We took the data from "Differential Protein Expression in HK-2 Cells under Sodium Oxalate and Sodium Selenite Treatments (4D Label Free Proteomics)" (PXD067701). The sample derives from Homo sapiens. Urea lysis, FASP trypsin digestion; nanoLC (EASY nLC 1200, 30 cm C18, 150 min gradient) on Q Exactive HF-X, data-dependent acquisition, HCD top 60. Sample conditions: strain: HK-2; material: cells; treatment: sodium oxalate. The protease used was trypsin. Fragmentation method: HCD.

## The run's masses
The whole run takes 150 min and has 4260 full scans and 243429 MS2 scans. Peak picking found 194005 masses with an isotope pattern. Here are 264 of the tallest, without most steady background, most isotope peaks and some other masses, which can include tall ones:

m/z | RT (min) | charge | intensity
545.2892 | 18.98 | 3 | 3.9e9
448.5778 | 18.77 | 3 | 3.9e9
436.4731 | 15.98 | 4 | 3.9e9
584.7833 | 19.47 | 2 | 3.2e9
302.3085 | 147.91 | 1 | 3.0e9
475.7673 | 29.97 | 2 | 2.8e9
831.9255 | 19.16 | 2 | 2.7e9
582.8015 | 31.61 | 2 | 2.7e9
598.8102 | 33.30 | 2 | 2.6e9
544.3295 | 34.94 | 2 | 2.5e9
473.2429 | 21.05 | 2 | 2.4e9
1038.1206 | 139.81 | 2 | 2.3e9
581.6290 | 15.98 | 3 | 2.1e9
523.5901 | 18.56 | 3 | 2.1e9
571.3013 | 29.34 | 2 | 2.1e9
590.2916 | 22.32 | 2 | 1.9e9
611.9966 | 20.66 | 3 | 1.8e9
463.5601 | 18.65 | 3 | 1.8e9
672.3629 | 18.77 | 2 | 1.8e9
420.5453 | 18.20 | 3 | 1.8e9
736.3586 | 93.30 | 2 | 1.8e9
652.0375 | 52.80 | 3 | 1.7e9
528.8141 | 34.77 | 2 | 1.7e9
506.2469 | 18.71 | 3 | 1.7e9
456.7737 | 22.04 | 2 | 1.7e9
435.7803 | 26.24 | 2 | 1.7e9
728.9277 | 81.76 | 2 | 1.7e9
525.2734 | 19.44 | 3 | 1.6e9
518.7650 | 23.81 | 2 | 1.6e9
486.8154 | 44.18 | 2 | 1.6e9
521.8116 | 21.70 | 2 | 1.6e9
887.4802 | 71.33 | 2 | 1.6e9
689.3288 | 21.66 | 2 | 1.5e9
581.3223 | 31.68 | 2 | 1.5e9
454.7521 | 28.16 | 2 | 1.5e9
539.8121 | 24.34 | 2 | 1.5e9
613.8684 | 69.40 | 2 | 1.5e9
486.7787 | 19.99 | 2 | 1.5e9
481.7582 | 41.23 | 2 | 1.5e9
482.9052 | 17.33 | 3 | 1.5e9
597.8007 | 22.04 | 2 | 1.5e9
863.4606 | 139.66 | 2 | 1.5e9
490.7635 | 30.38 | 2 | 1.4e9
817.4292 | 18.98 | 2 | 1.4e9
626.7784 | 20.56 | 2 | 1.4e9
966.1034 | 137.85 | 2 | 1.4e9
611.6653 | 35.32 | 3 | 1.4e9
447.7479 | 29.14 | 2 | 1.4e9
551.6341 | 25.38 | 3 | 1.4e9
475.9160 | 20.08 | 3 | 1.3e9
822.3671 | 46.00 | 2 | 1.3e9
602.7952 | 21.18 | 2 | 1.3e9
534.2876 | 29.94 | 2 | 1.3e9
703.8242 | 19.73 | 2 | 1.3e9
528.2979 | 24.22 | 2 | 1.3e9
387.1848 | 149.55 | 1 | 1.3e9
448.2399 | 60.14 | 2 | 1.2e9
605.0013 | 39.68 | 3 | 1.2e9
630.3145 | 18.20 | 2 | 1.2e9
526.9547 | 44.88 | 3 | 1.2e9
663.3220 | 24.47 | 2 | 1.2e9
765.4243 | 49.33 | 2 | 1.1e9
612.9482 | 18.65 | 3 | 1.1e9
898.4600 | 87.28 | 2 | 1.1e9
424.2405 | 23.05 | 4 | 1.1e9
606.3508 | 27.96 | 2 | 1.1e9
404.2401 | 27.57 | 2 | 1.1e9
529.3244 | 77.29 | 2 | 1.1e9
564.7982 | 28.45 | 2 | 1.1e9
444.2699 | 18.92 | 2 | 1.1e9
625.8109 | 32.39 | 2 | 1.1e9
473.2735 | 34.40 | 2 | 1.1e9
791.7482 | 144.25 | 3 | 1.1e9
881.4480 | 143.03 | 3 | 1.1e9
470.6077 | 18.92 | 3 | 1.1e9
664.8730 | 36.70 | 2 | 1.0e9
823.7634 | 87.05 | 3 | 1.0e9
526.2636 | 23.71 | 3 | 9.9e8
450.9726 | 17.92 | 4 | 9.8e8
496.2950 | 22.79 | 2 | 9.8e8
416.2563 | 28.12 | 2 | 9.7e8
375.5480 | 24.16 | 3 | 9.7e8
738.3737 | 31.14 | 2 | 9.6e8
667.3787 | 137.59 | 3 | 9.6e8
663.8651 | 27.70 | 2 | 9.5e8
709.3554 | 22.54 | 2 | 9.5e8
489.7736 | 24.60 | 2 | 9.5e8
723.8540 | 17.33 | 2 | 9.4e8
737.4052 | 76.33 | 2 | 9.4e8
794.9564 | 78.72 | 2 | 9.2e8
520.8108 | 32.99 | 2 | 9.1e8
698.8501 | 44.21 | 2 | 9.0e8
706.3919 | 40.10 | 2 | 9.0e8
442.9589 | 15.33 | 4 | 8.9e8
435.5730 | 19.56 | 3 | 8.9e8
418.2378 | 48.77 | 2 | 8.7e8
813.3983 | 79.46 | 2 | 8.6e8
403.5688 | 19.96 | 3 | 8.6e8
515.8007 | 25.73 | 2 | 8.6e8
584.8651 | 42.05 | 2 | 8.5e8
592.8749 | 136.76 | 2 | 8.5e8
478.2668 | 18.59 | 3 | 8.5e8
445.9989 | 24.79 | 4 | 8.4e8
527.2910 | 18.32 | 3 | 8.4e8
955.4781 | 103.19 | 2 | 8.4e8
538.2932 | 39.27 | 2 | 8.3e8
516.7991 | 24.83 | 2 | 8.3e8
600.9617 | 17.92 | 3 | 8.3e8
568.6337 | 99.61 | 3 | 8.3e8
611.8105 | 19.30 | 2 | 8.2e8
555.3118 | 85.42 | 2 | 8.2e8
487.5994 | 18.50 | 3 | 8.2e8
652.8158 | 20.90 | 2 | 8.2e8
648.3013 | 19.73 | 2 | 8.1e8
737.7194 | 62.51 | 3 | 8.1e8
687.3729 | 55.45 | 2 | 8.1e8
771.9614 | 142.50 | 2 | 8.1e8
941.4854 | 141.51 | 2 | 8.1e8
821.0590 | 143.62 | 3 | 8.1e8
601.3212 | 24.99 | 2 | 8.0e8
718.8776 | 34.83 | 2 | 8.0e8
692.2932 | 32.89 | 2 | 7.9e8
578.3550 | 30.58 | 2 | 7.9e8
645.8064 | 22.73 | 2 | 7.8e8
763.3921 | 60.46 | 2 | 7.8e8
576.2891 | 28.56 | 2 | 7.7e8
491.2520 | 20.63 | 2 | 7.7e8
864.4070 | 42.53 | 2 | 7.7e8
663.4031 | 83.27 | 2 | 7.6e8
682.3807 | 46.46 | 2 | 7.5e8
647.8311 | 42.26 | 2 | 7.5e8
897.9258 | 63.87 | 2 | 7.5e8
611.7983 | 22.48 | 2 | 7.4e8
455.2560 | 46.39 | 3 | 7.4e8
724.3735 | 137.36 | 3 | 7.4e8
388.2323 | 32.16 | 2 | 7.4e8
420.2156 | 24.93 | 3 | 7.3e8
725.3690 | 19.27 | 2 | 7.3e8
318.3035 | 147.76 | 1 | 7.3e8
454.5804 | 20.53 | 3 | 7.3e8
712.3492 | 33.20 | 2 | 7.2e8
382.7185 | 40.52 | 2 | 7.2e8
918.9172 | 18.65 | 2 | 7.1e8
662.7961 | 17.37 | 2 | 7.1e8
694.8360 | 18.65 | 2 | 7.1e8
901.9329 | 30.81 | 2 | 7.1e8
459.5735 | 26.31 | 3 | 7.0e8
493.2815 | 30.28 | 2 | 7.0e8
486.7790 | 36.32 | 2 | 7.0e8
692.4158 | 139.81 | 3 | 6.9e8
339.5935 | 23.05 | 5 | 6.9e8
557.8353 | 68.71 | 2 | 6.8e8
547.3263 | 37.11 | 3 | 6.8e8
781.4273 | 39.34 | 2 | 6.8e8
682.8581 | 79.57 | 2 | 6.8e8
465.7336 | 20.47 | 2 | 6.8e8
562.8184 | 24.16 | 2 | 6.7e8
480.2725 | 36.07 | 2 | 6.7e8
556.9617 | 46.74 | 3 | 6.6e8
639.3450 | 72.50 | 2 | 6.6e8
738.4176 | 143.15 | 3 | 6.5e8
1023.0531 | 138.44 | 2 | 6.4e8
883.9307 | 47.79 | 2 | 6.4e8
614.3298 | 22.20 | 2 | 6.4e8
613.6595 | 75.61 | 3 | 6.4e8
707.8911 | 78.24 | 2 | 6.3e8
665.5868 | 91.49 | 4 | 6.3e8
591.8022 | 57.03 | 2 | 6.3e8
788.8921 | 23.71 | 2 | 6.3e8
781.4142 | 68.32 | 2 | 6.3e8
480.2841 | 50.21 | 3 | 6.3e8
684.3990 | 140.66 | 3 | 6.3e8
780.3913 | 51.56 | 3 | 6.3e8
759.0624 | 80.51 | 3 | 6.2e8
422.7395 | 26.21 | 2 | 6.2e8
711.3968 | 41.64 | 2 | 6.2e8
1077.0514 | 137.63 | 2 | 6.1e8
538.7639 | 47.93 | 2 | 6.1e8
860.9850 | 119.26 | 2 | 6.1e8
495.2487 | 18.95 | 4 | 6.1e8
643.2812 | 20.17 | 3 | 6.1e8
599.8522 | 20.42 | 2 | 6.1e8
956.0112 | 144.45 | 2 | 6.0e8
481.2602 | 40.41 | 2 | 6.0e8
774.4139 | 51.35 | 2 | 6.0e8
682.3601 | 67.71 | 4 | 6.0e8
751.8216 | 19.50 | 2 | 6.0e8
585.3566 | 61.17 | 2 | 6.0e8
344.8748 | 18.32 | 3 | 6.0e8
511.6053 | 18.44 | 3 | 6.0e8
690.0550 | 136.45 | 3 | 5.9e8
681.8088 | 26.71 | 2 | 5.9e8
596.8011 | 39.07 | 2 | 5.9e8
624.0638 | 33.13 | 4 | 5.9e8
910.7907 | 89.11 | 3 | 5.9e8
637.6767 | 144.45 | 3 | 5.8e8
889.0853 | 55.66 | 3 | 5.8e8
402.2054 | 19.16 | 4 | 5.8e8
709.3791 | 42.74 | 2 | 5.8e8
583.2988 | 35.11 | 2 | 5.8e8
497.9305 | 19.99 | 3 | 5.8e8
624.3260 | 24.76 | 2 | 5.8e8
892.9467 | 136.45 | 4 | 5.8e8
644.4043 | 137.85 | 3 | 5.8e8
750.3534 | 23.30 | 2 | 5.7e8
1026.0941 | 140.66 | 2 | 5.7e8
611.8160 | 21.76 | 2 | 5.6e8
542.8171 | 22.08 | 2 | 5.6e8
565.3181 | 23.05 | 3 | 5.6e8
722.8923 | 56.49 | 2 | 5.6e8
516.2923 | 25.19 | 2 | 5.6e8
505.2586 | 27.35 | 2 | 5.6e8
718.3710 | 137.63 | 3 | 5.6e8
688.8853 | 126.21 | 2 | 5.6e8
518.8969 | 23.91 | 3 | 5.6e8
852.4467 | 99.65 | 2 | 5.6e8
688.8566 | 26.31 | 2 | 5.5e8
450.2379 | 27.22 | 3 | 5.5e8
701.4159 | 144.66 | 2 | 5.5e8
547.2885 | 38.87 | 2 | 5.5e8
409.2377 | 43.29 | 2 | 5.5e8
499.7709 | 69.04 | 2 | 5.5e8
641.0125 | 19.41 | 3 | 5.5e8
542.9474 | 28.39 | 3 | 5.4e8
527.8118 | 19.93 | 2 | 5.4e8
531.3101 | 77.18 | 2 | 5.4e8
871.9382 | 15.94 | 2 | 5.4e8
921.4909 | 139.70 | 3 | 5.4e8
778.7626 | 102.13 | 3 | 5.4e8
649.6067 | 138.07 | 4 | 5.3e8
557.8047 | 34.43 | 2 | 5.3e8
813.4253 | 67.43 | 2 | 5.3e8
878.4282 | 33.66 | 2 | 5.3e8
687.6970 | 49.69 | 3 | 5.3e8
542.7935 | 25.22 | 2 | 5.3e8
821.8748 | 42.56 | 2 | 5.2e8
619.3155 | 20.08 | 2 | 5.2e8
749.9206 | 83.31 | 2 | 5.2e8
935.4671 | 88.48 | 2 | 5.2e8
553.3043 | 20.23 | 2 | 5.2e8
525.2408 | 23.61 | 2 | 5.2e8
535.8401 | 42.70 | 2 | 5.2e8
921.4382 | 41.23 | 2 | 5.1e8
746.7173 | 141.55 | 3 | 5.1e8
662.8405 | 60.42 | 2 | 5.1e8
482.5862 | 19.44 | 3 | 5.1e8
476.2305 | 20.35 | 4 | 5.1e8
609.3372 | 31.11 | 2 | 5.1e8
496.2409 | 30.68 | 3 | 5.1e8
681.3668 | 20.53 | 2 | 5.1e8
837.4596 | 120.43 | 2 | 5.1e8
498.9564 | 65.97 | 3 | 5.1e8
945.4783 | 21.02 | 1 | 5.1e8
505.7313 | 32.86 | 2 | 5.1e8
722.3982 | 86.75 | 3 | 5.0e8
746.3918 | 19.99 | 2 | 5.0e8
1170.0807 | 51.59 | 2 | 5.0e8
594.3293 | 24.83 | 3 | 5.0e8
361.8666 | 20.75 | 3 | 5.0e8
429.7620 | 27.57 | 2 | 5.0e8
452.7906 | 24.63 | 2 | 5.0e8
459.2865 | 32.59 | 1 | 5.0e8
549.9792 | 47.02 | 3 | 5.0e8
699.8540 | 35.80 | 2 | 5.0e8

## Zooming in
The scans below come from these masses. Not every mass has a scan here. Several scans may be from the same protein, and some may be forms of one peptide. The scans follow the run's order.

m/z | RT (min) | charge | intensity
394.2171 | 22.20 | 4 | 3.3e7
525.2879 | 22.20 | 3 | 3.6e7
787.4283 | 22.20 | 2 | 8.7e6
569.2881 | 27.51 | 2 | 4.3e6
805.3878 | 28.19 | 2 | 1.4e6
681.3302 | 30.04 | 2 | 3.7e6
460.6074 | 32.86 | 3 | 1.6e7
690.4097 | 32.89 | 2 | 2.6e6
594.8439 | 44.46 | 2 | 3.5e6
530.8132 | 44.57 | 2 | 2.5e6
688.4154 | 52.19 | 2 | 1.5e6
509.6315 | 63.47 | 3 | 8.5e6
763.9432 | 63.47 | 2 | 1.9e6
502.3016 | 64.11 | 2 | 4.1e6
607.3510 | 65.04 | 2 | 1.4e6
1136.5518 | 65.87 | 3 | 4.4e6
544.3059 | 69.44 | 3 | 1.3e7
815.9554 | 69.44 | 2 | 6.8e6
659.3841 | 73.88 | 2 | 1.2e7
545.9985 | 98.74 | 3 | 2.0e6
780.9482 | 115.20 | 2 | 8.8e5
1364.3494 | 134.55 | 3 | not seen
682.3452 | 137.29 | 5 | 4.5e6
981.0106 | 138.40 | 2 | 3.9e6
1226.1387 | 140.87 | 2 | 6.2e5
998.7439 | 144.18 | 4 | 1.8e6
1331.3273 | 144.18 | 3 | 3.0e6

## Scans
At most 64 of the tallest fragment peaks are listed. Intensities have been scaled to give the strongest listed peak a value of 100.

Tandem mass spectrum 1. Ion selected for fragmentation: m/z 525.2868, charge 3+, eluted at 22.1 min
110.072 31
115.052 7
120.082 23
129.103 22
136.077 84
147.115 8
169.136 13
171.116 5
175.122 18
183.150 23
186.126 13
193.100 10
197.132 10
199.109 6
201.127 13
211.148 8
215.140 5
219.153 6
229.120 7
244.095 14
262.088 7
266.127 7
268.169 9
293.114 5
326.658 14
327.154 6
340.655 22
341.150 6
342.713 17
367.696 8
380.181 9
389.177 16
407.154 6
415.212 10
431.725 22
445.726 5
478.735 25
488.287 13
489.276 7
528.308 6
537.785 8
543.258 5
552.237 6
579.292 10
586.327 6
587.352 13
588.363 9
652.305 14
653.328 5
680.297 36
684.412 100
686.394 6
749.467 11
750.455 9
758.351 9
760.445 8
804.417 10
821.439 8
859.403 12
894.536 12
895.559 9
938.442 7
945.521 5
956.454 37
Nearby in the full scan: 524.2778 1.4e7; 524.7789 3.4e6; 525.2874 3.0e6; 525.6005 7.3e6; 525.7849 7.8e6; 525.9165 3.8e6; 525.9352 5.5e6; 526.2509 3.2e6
Peak identities: y1 175.122, y4 488.287, y5 587.352, y6 684.412, y6++ 342.713, y8 894.536, b3 266.127, b6 680.297, b6++ 340.655, b7++ 389.177, b8++ 445.726, b11++ 579.292, b7-H2O++ 380.181, a6 652.305, PV-CO internal 169.136, VA internal 171.116, PL-CO internal 183.150, PV internal 197.132, PL internal 211.148, PVA internal 268.169, HNYH internal 552.237, imm H 110.072, imm Y 136.077
Candidate: GAHNYHPLPVALER [99%]

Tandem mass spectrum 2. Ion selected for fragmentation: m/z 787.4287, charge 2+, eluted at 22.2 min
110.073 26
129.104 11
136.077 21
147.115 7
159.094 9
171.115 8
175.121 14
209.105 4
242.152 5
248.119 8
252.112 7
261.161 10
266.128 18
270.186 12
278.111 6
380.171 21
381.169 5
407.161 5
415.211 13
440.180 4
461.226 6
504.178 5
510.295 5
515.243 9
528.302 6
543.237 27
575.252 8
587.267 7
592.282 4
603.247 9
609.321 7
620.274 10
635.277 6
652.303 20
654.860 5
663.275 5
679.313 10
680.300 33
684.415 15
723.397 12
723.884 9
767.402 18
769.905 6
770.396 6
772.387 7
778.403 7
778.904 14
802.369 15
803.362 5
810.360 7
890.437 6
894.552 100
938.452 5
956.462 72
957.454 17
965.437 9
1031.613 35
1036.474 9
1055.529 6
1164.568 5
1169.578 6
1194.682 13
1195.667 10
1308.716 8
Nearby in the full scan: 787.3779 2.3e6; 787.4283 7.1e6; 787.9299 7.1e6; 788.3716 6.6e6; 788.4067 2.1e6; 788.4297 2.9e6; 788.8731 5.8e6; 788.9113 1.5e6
The same neutral mass as scan 1, at another charge and at about the same time. The peaks in common include that scan's b3, b6, y1, y6 and y8.
Peak identities: y1 175.121, y6 684.415, y8 894.552, y9 1031.613, y10 1194.682, y11 1308.716, y11++ 654.860, y12++ 723.397, b3 266.128, b4 380.171, b5 543.237, b6 680.300, b8 890.437, b3-H2O 248.119, b6-NH3 663.275, a5 515.243, a6 652.303, precursor-NH3++ 778.904, VA internal 171.115, AH internal 209.105, HN internal 252.112, PVALE internal 510.295, imm H 110.073, imm Y 136.077
Candidate: GAHNYHPLPVALER [99%]

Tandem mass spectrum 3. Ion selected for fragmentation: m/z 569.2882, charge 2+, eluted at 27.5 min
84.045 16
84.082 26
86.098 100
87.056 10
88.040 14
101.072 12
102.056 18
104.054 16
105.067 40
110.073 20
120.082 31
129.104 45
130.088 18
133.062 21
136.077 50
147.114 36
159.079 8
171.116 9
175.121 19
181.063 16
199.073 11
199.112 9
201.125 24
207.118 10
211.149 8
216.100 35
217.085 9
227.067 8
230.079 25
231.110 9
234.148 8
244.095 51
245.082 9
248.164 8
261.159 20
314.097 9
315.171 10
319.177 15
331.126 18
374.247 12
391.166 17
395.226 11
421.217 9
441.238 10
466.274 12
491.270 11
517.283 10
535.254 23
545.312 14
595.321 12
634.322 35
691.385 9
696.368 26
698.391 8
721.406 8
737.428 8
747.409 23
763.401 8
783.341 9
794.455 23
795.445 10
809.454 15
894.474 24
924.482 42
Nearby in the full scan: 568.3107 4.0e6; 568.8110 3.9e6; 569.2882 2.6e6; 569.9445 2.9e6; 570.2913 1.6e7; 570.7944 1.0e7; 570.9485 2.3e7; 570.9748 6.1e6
Peak identities: y1 175.121, y3 319.177, y5 535.254, y6 634.322, y7 747.409, y8 894.474, b2 244.095, b3 391.166, b2-NH3 227.067, a1 88.040, a2 216.100, imm Q-NH3 84.045, imm L/I 86.098, imm Q 101.072, imm F 120.082
Candidate: DQFLVTDSGR [99%]

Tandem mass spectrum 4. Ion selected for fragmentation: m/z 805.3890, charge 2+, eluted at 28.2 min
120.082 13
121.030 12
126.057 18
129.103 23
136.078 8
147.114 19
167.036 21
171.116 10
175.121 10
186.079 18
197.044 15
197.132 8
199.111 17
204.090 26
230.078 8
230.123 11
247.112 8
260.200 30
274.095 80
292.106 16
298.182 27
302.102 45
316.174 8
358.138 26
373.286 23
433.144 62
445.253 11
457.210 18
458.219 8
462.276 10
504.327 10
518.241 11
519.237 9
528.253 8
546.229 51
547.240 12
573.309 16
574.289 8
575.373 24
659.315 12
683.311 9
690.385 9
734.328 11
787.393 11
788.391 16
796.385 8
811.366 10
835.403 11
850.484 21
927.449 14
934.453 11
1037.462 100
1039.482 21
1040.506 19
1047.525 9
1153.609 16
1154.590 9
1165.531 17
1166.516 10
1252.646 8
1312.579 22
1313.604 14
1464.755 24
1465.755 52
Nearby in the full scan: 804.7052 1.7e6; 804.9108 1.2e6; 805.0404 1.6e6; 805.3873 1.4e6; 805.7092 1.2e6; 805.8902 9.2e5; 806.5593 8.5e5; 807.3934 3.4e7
Peak identities: y1 175.121, y6 683.311, y8 811.366, y10 1037.462, y10++ 519.237, y11 1165.531, y12 1312.579, b2 199.111, b3 298.182, b4 445.253, b5 573.309, b9 927.449, a2 171.116, precursor-H2O++ 796.385, imm F 120.082, imm Y 136.078
Candidate: TPVFQPEGAGAC[Carbamidomethyl]YGR [99%]

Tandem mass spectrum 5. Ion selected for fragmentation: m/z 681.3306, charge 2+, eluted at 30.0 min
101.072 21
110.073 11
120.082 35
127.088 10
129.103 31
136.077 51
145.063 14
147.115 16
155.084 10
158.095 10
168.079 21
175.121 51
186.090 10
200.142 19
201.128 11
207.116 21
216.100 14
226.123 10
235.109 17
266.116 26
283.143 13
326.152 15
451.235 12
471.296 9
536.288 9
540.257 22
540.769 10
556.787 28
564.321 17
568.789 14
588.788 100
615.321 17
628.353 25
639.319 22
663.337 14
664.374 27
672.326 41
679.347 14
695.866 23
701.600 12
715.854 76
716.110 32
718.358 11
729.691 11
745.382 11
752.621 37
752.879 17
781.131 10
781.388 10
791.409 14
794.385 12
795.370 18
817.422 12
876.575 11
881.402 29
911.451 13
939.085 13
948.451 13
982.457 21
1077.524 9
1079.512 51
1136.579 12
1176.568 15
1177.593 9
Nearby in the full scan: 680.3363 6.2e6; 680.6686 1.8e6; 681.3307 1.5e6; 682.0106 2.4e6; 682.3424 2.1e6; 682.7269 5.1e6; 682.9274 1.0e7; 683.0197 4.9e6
Peak identities: y1 175.121, y3 451.235, y4 564.321, y5 679.347, y6 794.385, y7 881.402, y8 982.457, y9 1079.512, y9++ 540.257, y10 1176.568, y10++ 588.788, b2 186.090, b3 283.143, b2-H2O 168.079, b3-NH3 266.116, a1 101.072, a2 158.095, precursor-H2O++ 672.326, imm F 120.082
Candidate: QGPPTSDDIFER [99%]

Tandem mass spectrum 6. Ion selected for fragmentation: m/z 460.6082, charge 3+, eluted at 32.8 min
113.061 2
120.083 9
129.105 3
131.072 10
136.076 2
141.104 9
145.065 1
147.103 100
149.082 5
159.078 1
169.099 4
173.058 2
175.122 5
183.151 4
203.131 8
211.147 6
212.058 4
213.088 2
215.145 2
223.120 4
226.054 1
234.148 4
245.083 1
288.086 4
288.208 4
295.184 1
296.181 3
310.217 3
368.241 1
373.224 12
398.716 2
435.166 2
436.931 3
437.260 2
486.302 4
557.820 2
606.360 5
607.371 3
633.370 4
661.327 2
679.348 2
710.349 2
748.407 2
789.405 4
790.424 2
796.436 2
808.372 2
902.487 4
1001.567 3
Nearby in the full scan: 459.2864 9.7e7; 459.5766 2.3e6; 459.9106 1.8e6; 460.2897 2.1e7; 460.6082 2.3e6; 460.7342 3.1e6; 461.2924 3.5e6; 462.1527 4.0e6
Peak identities: y1 175.122, y2 288.208, y5 661.327, y6 789.405, y7 902.487, y8 1001.567, y9++ 557.820, y10++ 606.360, b2 169.099, a2 141.104
Candidate: APPLVIKEDELR [99%]

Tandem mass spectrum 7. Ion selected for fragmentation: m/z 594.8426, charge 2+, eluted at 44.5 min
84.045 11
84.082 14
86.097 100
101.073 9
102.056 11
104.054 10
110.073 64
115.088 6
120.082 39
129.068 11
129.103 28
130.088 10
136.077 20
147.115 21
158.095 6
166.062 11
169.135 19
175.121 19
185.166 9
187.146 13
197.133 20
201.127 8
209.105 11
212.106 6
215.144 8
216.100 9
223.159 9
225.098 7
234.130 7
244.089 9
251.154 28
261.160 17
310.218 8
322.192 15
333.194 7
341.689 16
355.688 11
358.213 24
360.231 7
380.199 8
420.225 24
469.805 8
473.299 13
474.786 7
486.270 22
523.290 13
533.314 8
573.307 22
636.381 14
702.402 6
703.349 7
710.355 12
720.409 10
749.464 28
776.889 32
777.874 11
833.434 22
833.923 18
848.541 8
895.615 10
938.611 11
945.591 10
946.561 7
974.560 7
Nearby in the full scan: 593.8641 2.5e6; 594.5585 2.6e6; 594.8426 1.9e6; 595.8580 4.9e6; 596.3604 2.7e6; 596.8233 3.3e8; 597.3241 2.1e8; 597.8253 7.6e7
Peak identities: y1 147.115, y2 261.160, y3 360.231, y4 523.290, y5 636.381, y6 749.464, y7 848.541, y8 945.591, y8++ 473.299, b2 129.068, y1-H2O 129.103, y1-NH3 130.088, a2 101.073, a3 216.100, PVI internal 310.218, imm K-NH3 84.082, imm L/I 86.097, imm Y 136.077
Candidate: AGDPVILYVNK [99%]

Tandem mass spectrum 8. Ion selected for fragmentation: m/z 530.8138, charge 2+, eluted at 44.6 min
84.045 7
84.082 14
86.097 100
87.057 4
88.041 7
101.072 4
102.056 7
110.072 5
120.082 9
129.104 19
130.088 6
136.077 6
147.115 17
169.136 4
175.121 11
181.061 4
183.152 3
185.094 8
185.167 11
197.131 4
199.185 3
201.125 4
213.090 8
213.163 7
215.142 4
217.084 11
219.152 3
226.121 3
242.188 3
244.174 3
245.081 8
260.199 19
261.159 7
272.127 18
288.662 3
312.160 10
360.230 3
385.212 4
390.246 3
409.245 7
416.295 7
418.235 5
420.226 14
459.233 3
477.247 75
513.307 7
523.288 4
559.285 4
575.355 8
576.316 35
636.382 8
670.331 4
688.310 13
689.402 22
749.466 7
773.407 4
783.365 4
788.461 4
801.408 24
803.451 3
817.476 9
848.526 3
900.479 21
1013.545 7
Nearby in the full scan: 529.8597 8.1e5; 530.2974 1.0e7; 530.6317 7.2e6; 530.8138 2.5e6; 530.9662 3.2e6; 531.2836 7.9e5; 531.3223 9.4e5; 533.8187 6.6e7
Against scan 7, the neutral mass is about 128.06 Da lighter. Shared peaks include scan 7's y1, y2, y3, y4, y5, y6 and y7.
Peak identities: y1 147.115, y2 261.159, y3 360.230, y4 523.288, y5 636.382, y6 749.466, y7 848.526, b2 213.090, b3 312.160, y1-H2O 129.104, y1-NH3 130.088, a1 88.041, a2 185.094, ILY internal 390.246, imm K-NH3 84.082, imm L/I 86.097, imm N 87.057, imm Y 136.077
Candidate: DPVILYVNK [95%]

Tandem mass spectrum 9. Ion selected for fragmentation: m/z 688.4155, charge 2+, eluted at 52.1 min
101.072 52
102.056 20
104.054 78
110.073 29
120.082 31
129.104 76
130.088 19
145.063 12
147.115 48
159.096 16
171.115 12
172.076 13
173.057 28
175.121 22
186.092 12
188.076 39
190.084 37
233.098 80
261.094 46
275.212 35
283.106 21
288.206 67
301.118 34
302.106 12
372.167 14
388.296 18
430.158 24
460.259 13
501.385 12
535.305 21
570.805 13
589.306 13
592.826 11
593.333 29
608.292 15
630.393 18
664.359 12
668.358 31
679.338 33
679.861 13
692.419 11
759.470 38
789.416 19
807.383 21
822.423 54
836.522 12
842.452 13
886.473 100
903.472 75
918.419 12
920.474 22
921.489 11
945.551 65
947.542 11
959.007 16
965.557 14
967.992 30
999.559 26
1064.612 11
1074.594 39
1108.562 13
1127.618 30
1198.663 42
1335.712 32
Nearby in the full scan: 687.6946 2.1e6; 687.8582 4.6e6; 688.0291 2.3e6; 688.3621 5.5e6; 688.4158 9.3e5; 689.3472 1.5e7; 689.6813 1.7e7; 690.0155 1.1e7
Peak identities: y1 175.121, y2 288.206, y7 836.522, y8 965.557, y9 1064.612, y8-H2O 947.542, a2 171.115, imm Q 101.072, imm E 102.056, imm H 110.073
Candidate: TPIVEHLGLQIR [55%]

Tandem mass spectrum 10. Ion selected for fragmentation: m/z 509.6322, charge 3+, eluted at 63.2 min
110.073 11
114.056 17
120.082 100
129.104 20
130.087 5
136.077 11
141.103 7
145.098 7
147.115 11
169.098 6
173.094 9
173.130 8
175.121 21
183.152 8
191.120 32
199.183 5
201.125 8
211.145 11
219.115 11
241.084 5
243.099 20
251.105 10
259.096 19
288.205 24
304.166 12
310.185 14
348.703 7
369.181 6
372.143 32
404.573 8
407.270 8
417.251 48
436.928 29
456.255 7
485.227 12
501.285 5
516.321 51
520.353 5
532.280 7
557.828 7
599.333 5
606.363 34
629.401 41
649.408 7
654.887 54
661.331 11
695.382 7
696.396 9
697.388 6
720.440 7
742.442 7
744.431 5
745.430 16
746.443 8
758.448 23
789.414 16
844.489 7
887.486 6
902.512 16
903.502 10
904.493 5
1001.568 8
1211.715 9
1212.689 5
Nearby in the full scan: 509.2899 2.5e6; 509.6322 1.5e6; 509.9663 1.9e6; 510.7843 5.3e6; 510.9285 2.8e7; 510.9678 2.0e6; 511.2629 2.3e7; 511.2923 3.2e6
Relative to scan 6, the neutral mass is about 147.07 Da heavier. Recurring here: that scan's y1, y2, y5, y6, y8, y9++ and y10++.
Peak identities: y1 175.121, y2 288.205, y3 417.251, y4 532.280, y5 661.331, y6 789.414, y7 902.512, y8 1001.568, y8++ 501.285, y9++ 557.828, y10 1211.715, y10++ 606.363, y10+++ 404.573, y11++ 654.887, y11+++ 436.928, b2 219.115, b7-H2O 720.440, a2 191.120, AP-CO internal 141.103, AP internal 169.098, PL-CO internal 183.152, PL internal 211.145, PPLV internal 407.270, PPLVI internal 520.353, imm F 120.082
Candidate: FAPPLVIKEDELR [99%]

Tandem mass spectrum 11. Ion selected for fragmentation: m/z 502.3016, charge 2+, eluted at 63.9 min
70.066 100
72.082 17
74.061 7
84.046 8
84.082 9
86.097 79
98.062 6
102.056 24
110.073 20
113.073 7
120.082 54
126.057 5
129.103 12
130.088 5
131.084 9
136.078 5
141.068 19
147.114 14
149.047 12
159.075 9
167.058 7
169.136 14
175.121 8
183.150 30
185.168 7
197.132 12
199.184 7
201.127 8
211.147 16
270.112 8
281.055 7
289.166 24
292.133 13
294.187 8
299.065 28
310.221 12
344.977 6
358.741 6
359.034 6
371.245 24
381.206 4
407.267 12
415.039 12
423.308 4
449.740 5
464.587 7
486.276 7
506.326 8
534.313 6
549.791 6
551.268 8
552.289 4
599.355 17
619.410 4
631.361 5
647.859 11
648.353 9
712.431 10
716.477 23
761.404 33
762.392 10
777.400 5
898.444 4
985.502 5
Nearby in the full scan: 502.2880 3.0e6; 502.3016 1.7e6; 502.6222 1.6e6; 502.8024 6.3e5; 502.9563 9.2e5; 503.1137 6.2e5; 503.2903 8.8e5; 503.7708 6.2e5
Peak identities: y1 147.114, y2 294.187, y3 407.267, y4 506.326, y5 619.410, y6 716.477, y6++ 358.741, b2 159.075, y1-H2O 129.103, y1-NH3 130.088, b2-H2O 141.068, b3-H2O 270.112, a2 131.084, PL-CO internal 183.150, PL internal 211.147, imm P 70.066, imm V 72.082, imm T 74.061, imm E-H2O 84.046, imm K-NH3 84.082, imm L/I 86.097, imm E 102.056, imm F 120.082
Candidate: GTEPLVLFK [99%]

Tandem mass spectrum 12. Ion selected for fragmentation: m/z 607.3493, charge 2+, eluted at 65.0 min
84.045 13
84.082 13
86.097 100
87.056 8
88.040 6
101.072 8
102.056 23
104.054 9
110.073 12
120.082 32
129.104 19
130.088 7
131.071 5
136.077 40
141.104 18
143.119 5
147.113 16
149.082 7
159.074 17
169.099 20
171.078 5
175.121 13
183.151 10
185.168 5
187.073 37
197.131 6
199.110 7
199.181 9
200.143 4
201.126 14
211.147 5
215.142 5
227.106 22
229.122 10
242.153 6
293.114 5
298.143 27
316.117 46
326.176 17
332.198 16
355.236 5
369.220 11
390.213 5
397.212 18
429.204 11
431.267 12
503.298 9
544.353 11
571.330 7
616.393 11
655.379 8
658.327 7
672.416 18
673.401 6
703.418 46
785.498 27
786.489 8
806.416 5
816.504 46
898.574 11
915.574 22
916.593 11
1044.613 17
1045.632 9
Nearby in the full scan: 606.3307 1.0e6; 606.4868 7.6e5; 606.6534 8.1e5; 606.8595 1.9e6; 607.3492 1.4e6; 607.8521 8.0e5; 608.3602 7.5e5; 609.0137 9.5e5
Peak identities: y1 147.113, y3 332.198, y4 431.267, y5 544.353, y6 672.416, y7 785.498, y8 898.574, b2 187.073, b3 316.117, b4 429.204, y1-H2O 129.104, y1-NH3 130.088, y2-H2O 200.143, y2-NH3 201.126, y6-NH3 655.379, a1 88.040, IIQ internal 355.236, imm E-H2O 84.045, imm K-NH3 84.082, imm L/I 86.097, imm N 87.056, imm Q 101.072, imm E 102.056
Candidate: DAEIIQLVNAK [99%]

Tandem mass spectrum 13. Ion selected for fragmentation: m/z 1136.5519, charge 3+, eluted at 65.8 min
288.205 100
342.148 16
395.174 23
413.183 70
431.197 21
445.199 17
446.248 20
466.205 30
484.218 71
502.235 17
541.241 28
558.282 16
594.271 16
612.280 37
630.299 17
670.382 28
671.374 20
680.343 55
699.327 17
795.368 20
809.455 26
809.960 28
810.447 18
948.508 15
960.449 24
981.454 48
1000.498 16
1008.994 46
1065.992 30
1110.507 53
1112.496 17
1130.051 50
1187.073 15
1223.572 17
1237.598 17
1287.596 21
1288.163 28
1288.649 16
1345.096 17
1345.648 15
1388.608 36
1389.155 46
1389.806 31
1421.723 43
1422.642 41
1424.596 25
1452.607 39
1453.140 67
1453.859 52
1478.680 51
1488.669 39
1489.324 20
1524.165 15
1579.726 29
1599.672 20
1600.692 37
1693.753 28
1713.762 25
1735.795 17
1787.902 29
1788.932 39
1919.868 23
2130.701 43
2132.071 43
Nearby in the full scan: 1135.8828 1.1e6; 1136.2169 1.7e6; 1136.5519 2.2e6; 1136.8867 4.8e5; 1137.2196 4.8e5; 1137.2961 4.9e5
Peak identities: y2 288.205, y5 680.343, y6 795.368, y7 981.454, y9 1223.572, y9++ 612.280, y12 1478.680, y13 1579.726, y14 1693.753
Candidate: GSGTGVAGASDTTIKPNAENTGPTLEWDNYDLR [90%]

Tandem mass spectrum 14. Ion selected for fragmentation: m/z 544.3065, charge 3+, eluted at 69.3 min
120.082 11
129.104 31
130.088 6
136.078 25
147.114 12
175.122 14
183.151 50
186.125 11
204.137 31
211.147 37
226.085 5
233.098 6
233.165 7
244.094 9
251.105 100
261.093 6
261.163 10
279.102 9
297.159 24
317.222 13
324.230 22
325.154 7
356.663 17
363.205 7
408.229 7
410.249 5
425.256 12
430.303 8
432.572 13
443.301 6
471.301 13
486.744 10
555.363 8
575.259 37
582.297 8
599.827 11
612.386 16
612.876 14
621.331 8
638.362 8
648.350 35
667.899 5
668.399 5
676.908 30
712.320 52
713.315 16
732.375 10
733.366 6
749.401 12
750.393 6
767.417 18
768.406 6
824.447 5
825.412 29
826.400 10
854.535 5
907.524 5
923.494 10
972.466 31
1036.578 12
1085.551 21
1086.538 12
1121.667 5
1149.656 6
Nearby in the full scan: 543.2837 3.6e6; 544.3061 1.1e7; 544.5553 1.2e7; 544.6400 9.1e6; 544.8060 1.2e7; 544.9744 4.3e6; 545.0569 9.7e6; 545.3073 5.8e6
Peak identities: y1 147.114, y2 204.137, y3 317.222, y4 430.303, y8 854.535, y10++ 555.363, y11++ 612.386, y12++ 676.908, b2 279.102, y1-H2O 129.104, y1-NH3 130.088, y2-H2O 186.125, y12-H2O++ 667.899, y12-NH3++ 668.399, b2-H2O 261.093, a2 251.105, imm Y 136.078
Candidate: DYENVRPDIVLLGK [99%]

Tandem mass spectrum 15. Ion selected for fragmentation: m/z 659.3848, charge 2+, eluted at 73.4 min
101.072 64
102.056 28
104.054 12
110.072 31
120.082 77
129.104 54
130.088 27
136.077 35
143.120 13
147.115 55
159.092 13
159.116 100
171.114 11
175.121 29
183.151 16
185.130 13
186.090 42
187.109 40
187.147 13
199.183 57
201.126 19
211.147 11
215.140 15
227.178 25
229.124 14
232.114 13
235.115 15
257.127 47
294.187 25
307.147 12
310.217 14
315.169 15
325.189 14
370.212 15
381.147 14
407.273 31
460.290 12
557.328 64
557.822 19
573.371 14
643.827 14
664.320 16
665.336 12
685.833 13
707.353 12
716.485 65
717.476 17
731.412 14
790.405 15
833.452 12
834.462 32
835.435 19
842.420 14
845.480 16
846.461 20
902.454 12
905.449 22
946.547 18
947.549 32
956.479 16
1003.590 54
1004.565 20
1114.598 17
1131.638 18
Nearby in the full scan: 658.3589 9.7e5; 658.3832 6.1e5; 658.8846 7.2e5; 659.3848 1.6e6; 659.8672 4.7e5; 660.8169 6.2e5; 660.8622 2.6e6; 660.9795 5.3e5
Relative to scan 11, this peptide measures about 314.17 Da heavier. Shared peaks include that scan's y1, y2, y3 and y6.
Peak identities: y1 147.115, y2 294.187, y3 407.273, y6 716.485, y8 946.547, y9 1003.590, y10 1131.638, b2 187.109, b3 315.169, y1-H2O 129.104, y1-NH3 130.088, y10-NH3 1114.598, y10-H2O++ 557.328, y10-NH3++ 557.822, a2 159.116, PLV internal 310.217, imm Q 101.072, imm E 102.056, imm F 120.082
Candidate: SVQGTEPLVLFK [99%]

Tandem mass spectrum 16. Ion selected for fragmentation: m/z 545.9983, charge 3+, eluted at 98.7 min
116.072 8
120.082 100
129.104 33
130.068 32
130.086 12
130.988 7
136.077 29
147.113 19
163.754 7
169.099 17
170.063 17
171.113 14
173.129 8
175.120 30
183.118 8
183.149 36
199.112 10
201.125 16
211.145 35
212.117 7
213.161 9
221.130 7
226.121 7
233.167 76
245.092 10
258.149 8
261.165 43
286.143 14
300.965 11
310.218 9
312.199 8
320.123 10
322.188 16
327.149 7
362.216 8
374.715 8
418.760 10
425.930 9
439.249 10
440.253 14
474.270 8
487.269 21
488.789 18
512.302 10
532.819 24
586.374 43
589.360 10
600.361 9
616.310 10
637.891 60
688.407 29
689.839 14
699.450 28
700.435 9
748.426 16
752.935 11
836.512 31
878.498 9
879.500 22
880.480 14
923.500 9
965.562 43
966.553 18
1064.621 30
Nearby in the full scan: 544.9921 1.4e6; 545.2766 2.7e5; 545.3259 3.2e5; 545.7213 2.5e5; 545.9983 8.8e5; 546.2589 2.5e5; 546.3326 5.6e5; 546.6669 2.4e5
Peak identities: y1 175.120, y5 586.374, y6 699.450, y7 836.512, y7++ 418.760, y8 965.562, y9 1064.621, y9++ 532.819, y10++ 589.360, y11++ 637.891, y12++ 688.407, b2 261.165, b3 362.216, y8-H2O++ 474.270, y13-H2O++ 752.935, a2 233.167, LG internal 171.113, PI-CO internal 183.149, PI internal 211.145, IV internal 213.161, imm F 120.082
Candidate: IFTPIVEHLGLQIR [99%]

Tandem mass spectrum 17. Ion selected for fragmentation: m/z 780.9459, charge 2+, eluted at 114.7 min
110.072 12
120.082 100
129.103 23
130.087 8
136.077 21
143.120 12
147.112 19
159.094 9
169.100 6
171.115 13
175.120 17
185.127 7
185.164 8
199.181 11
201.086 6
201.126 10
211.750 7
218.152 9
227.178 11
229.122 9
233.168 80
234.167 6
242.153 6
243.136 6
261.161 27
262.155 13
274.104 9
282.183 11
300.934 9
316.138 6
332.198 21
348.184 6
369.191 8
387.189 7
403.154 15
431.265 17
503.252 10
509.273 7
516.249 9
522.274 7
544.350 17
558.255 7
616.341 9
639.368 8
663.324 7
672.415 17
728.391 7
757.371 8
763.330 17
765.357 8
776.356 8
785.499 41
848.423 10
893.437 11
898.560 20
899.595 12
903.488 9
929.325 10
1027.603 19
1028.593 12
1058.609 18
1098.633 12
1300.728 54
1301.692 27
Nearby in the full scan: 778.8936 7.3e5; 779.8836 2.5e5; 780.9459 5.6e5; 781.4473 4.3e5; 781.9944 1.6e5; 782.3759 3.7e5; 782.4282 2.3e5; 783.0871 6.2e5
Against scan 12, this peptide measures about 347.19 Da heavier. The peaks in common include that scan's y1, y3, y4, y5, y6, y7 and y8.
Peak identities: y1 147.112, y2 218.152, y3 332.198, y4 431.265, y5 544.350, y6 672.415, y7 785.499, y8 898.560, y9 1027.603, y10 1098.633, y12 1300.728, b2 261.161, y1-H2O 129.103, y1-NH3 130.087, y2-NH3 201.126, b5-H2O 516.249, a2 233.168, II-CO internal 199.181, AE internal 201.086, II internal 227.178, IQ internal 242.153, EI internal 243.136, SDA internal 274.104, LSDA internal 387.189, imm F 120.082
Candidate: FLSDAEIIQLVNAK [99%]

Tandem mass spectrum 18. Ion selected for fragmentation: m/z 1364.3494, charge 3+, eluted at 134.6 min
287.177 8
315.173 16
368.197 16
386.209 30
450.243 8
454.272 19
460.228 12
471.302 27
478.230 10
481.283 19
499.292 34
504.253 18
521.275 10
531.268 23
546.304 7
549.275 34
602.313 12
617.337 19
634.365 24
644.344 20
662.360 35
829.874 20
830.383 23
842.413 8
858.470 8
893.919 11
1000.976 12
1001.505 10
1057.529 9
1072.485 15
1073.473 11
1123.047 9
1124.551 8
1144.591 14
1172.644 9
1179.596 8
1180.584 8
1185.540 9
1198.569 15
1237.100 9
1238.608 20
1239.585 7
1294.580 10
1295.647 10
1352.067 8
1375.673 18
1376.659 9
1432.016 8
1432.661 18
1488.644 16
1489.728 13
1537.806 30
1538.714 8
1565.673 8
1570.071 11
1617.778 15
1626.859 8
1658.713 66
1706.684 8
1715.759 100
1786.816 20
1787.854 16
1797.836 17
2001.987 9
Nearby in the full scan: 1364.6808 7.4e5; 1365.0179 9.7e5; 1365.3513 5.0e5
Peak identities: y5 602.313, y8 830.383, y16 1658.713, y16++ 829.874, y17 1786.816, y17++ 893.919, y19++ 1000.976, y20++ 1057.529, y21++ 1123.047, y22++ 1179.596, y23++ 1237.100, b5 386.209, b6 499.292, b7 662.360, b9 858.470, y33-H2O++ 1787.854, y38-NH3++ 2001.987, b5-H2O 368.197, b6-H2O 481.283, b7-H2O 644.344
Candidate: ALSGGLYPVSAVLC[Carbamidomethyl]DDDIMLTIKPGEHGSTYGGNPLGC[Carbamidomethyl]R [90%]

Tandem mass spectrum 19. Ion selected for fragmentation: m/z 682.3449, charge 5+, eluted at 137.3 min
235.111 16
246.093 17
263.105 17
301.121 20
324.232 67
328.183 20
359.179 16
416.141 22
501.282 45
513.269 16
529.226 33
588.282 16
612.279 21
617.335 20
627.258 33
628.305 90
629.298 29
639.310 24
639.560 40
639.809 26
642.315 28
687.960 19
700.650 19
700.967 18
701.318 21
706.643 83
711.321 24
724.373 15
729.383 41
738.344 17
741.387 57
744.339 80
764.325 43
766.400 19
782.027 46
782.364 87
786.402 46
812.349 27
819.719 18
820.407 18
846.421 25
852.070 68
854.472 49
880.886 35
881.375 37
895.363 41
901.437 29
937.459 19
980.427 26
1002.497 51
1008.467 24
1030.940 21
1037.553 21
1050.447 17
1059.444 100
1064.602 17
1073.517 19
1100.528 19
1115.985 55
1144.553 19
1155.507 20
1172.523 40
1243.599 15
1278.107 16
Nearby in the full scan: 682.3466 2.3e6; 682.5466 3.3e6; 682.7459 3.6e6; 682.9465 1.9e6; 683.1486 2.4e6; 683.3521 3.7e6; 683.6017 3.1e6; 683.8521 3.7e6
Peak identities: y4 627.258, y5 764.325, y6 895.363, y8 1155.507, y10++ 711.321, y12++ 812.349, y15++ 980.427, y16++ 1030.940, y17++ 1059.444, y17+++ 706.643, y18++ 1115.985, y18+++ 744.339, y19++ 1172.523, y19+++ 782.027, y20+++ 819.719, y21+++ 852.070, b3 328.183, b5 513.269, b6 628.305, b7 741.387, b8 854.472, b10 1064.602, y17-H2O++ 1050.447, LLP internal 324.232, DGQD internal 416.141, y19+++ 13C 782.364
Candidate: VIDGQDLLPLLLGTAQHSDHEFLMHYC[Carbamidomethyl]ER [99%]

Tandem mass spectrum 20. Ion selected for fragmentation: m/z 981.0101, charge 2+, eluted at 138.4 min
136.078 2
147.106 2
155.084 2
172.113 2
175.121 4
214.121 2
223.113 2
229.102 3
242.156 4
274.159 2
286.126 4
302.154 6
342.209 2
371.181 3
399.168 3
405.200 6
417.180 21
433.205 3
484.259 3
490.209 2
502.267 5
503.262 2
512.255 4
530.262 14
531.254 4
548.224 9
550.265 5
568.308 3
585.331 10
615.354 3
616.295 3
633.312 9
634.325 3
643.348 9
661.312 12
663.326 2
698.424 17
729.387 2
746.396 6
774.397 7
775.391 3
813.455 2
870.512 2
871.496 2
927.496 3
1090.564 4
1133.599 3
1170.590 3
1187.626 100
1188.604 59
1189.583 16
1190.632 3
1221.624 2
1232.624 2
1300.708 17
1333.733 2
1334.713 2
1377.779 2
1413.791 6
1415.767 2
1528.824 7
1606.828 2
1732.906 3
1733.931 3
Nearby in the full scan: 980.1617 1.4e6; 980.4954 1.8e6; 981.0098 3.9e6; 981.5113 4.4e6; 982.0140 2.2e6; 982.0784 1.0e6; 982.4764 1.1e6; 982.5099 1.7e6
Peak identities: y1 175.121, y5 585.331, y6 698.424, y7 813.455, y8 927.496, y9 1090.564, y10 1187.626, y11 1300.708, y12 1413.791, y13 1528.824, y15 1732.906, b2 229.102, b3 286.126, b5 548.224, b6 661.312, b7 774.397, y5-NH3 568.308, y10-NH3 1170.590, a6 633.312, a7 746.396, PG internal 155.084, PGF internal 302.154, DII internal 342.209, PGFD internal 417.180, PGFDII internal 643.348, imm Y 136.078
Candidate: MPGFDIIPYNDLPALER [99%]

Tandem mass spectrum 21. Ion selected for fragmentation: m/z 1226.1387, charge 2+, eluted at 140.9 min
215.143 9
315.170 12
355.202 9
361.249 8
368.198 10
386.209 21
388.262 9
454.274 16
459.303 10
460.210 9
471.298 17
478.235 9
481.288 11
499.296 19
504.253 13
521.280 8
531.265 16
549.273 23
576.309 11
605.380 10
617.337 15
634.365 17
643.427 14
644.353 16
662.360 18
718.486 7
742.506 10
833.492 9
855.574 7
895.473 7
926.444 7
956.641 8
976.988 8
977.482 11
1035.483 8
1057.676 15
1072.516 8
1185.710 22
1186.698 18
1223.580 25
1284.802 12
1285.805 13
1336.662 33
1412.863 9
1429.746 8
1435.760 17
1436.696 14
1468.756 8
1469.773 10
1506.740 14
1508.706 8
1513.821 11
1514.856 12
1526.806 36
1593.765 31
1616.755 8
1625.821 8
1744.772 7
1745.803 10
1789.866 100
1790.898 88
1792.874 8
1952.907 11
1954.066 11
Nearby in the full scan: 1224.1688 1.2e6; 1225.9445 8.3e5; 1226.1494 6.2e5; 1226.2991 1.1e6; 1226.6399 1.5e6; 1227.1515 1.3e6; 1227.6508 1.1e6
Relative to scan 18, this peptide measures about 1639.76 Da lighter. The peaks in common include that scan's b5, b6 and b7.
Peak identities: y3 361.249, y5 605.380, y7 833.492, y10 1223.580, y11 1336.662, y12 1435.760, y16++ 895.473, y17++ 976.988, b5 386.209, b6 499.296, b7 662.360, b5-H2O 368.198, b6-H2O 481.288, b7-H2O 644.353, a6 471.298, a7 634.365, LSGG internal 315.170, PVSA internal 355.202, PVSAV internal 454.274, y17++ 13C 977.482
Candidate: ALSGGLYPVSAVLC[Carbamidomethyl]DDDIMLTIK [90%]

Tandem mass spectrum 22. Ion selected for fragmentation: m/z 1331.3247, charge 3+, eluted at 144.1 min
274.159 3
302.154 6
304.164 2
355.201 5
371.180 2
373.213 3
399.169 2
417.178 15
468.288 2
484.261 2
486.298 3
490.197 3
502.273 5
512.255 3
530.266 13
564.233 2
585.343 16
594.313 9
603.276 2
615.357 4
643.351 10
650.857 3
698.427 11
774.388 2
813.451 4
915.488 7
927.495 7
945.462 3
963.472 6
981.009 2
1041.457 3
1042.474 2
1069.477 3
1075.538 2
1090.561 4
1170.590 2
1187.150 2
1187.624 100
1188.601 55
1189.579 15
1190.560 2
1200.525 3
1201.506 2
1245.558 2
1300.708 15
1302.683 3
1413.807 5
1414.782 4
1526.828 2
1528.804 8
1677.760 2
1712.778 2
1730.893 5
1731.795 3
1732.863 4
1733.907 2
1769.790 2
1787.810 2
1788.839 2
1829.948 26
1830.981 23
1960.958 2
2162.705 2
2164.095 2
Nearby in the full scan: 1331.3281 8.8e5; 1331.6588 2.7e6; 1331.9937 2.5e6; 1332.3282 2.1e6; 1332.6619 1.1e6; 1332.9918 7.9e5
Relative to scan 20, this peptide measures about 2030.95 Da heavier. Recurring here: scan 20's y6, y7, y8, y9, y10, y11, y12 and y13.
Peak identities: y2 304.164, y5 585.343, y6 698.427, y7 813.451, y8 927.495, y9 1090.561, y10 1187.624, y10++ 594.313, y11 1300.708, y11++ 650.857, y12 1413.807, y13 1528.804, y16 1829.948, y16++ 915.488, y17 1960.958, y17++ 981.009, b4 373.213, b5 486.298, b10 963.472, b18 1787.810, y10-NH3 1170.590, b4-H2O 355.201, b5-H2O 468.288, b10-H2O 945.462, b17-H2O 1712.778, b18-H2O 1769.790, FGP internal 302.154, PGFD internal 417.178, PYND internal 490.197, PGFDI internal 530.266, PTSYD internal 564.233, PGFDII internal 643.351
Candidate: TLSAISSSTDPTSYDGFGPFMPGFDIIPYNDLPALER [90%]

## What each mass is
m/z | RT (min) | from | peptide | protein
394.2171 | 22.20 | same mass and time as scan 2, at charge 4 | GAHNYHPLPVALER | OAT
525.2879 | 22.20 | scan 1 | GAHNYHPLPVALER | OAT
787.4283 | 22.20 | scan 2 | GAHNYHPLPVALER | OAT
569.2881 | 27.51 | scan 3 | DQFLVTDSGR | NOL11
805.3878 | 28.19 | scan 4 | TPVFQPEGAGAC[Carbamidomethyl]YGR | ARSL
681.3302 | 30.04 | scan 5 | QGPPTSDDIFER | OAT
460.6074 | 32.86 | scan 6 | APPLVIKEDELR | OAT
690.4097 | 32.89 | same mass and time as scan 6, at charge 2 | APPLVIKEDELR | OAT
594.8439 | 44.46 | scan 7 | AGDPVILYVNK | TM9SF1
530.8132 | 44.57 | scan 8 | DPVILYVNK | TM9SF1
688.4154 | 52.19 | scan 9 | TPIVEHLGLQIR (uncertain) | PNO1, if the peptide is right
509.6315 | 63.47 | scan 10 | FAPPLVIKEDELR | OAT
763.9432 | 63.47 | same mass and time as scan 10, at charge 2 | FAPPLVIKEDELR | OAT
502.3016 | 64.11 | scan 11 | GTEPLVLFK | NOL11
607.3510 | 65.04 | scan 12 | DAEIIQLVNAK | HMGCR
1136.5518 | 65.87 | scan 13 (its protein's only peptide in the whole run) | GSGTGVAGASDTTIKPNAENTGPTLEWDNYDLR | RGPD8 (rests on one peptide)
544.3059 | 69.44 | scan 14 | DYENVRPDIVLLGK | OAT
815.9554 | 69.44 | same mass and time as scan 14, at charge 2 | DYENVRPDIVLLGK | OAT
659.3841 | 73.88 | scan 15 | SVQGTEPLVLFK | NOL11
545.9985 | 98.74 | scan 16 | IFTPIVEHLGLQIR | PNO1
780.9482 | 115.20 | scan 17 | FLSDAEIIQLVNAK | HMGCR
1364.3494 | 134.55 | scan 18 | ALSGGLYPVSAVLC[Carbamidomethyl]DDDIMLTIKPGEHGSTYGGNPLGC[Carbamidomethyl]R | OAT
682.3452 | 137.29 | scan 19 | VIDGQDLLPLLLGTAQHSDHEFLMHYC[Carbamidomethyl]ER | ARSL
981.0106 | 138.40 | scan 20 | MPGFDIIPYNDLPALER | OAT
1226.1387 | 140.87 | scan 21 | ALSGGLYPVSAVLC[Carbamidomethyl]DDDIMLTIK | OAT
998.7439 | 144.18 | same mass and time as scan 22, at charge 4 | TLSAISSSTDPTSYDGFGPFMPGFDIIPYNDLPALER | OAT
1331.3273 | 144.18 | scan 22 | TLSAISSSTDPTSYDGFGPFMPGFDIIPYNDLPALER | OAT

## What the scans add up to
- Scans 1, 2, 5, 6, 10, 14, 18, 20, 21 and 22: 9 peptides of Ornithine aminotransferase, mitochondrial (OAT, P04181). These scans cover residues 35-46, 51-64, 181-217, 279-331 and 414-426 of its 439 residues.
- Scans 3, 11 and 15: 3 peptides of Nucleolar protein 11 (NOL11, Q9H8H0). These scans cover residues 32-41 and 114-125 of its 719 residues.
- Scans 4 and 19: 2 peptides of Arylsulfatase L (ARSL, P51690). These scans cover residues 431-459 and 481-495 of its 589 residues.
- Scans 7 and 8: 2 peptides of Transmembrane 9 superfamily member 1 (TM9SF1, O15321). These scans cover residues 38-48 of its 606 residues.
- Scans 12 and 17: 2 peptides of 3-hydroxy-3-methylglutaryl-coenzyme A reductase (HMGCR, P04035). These scans cover residues 461-474 of its 888 residues.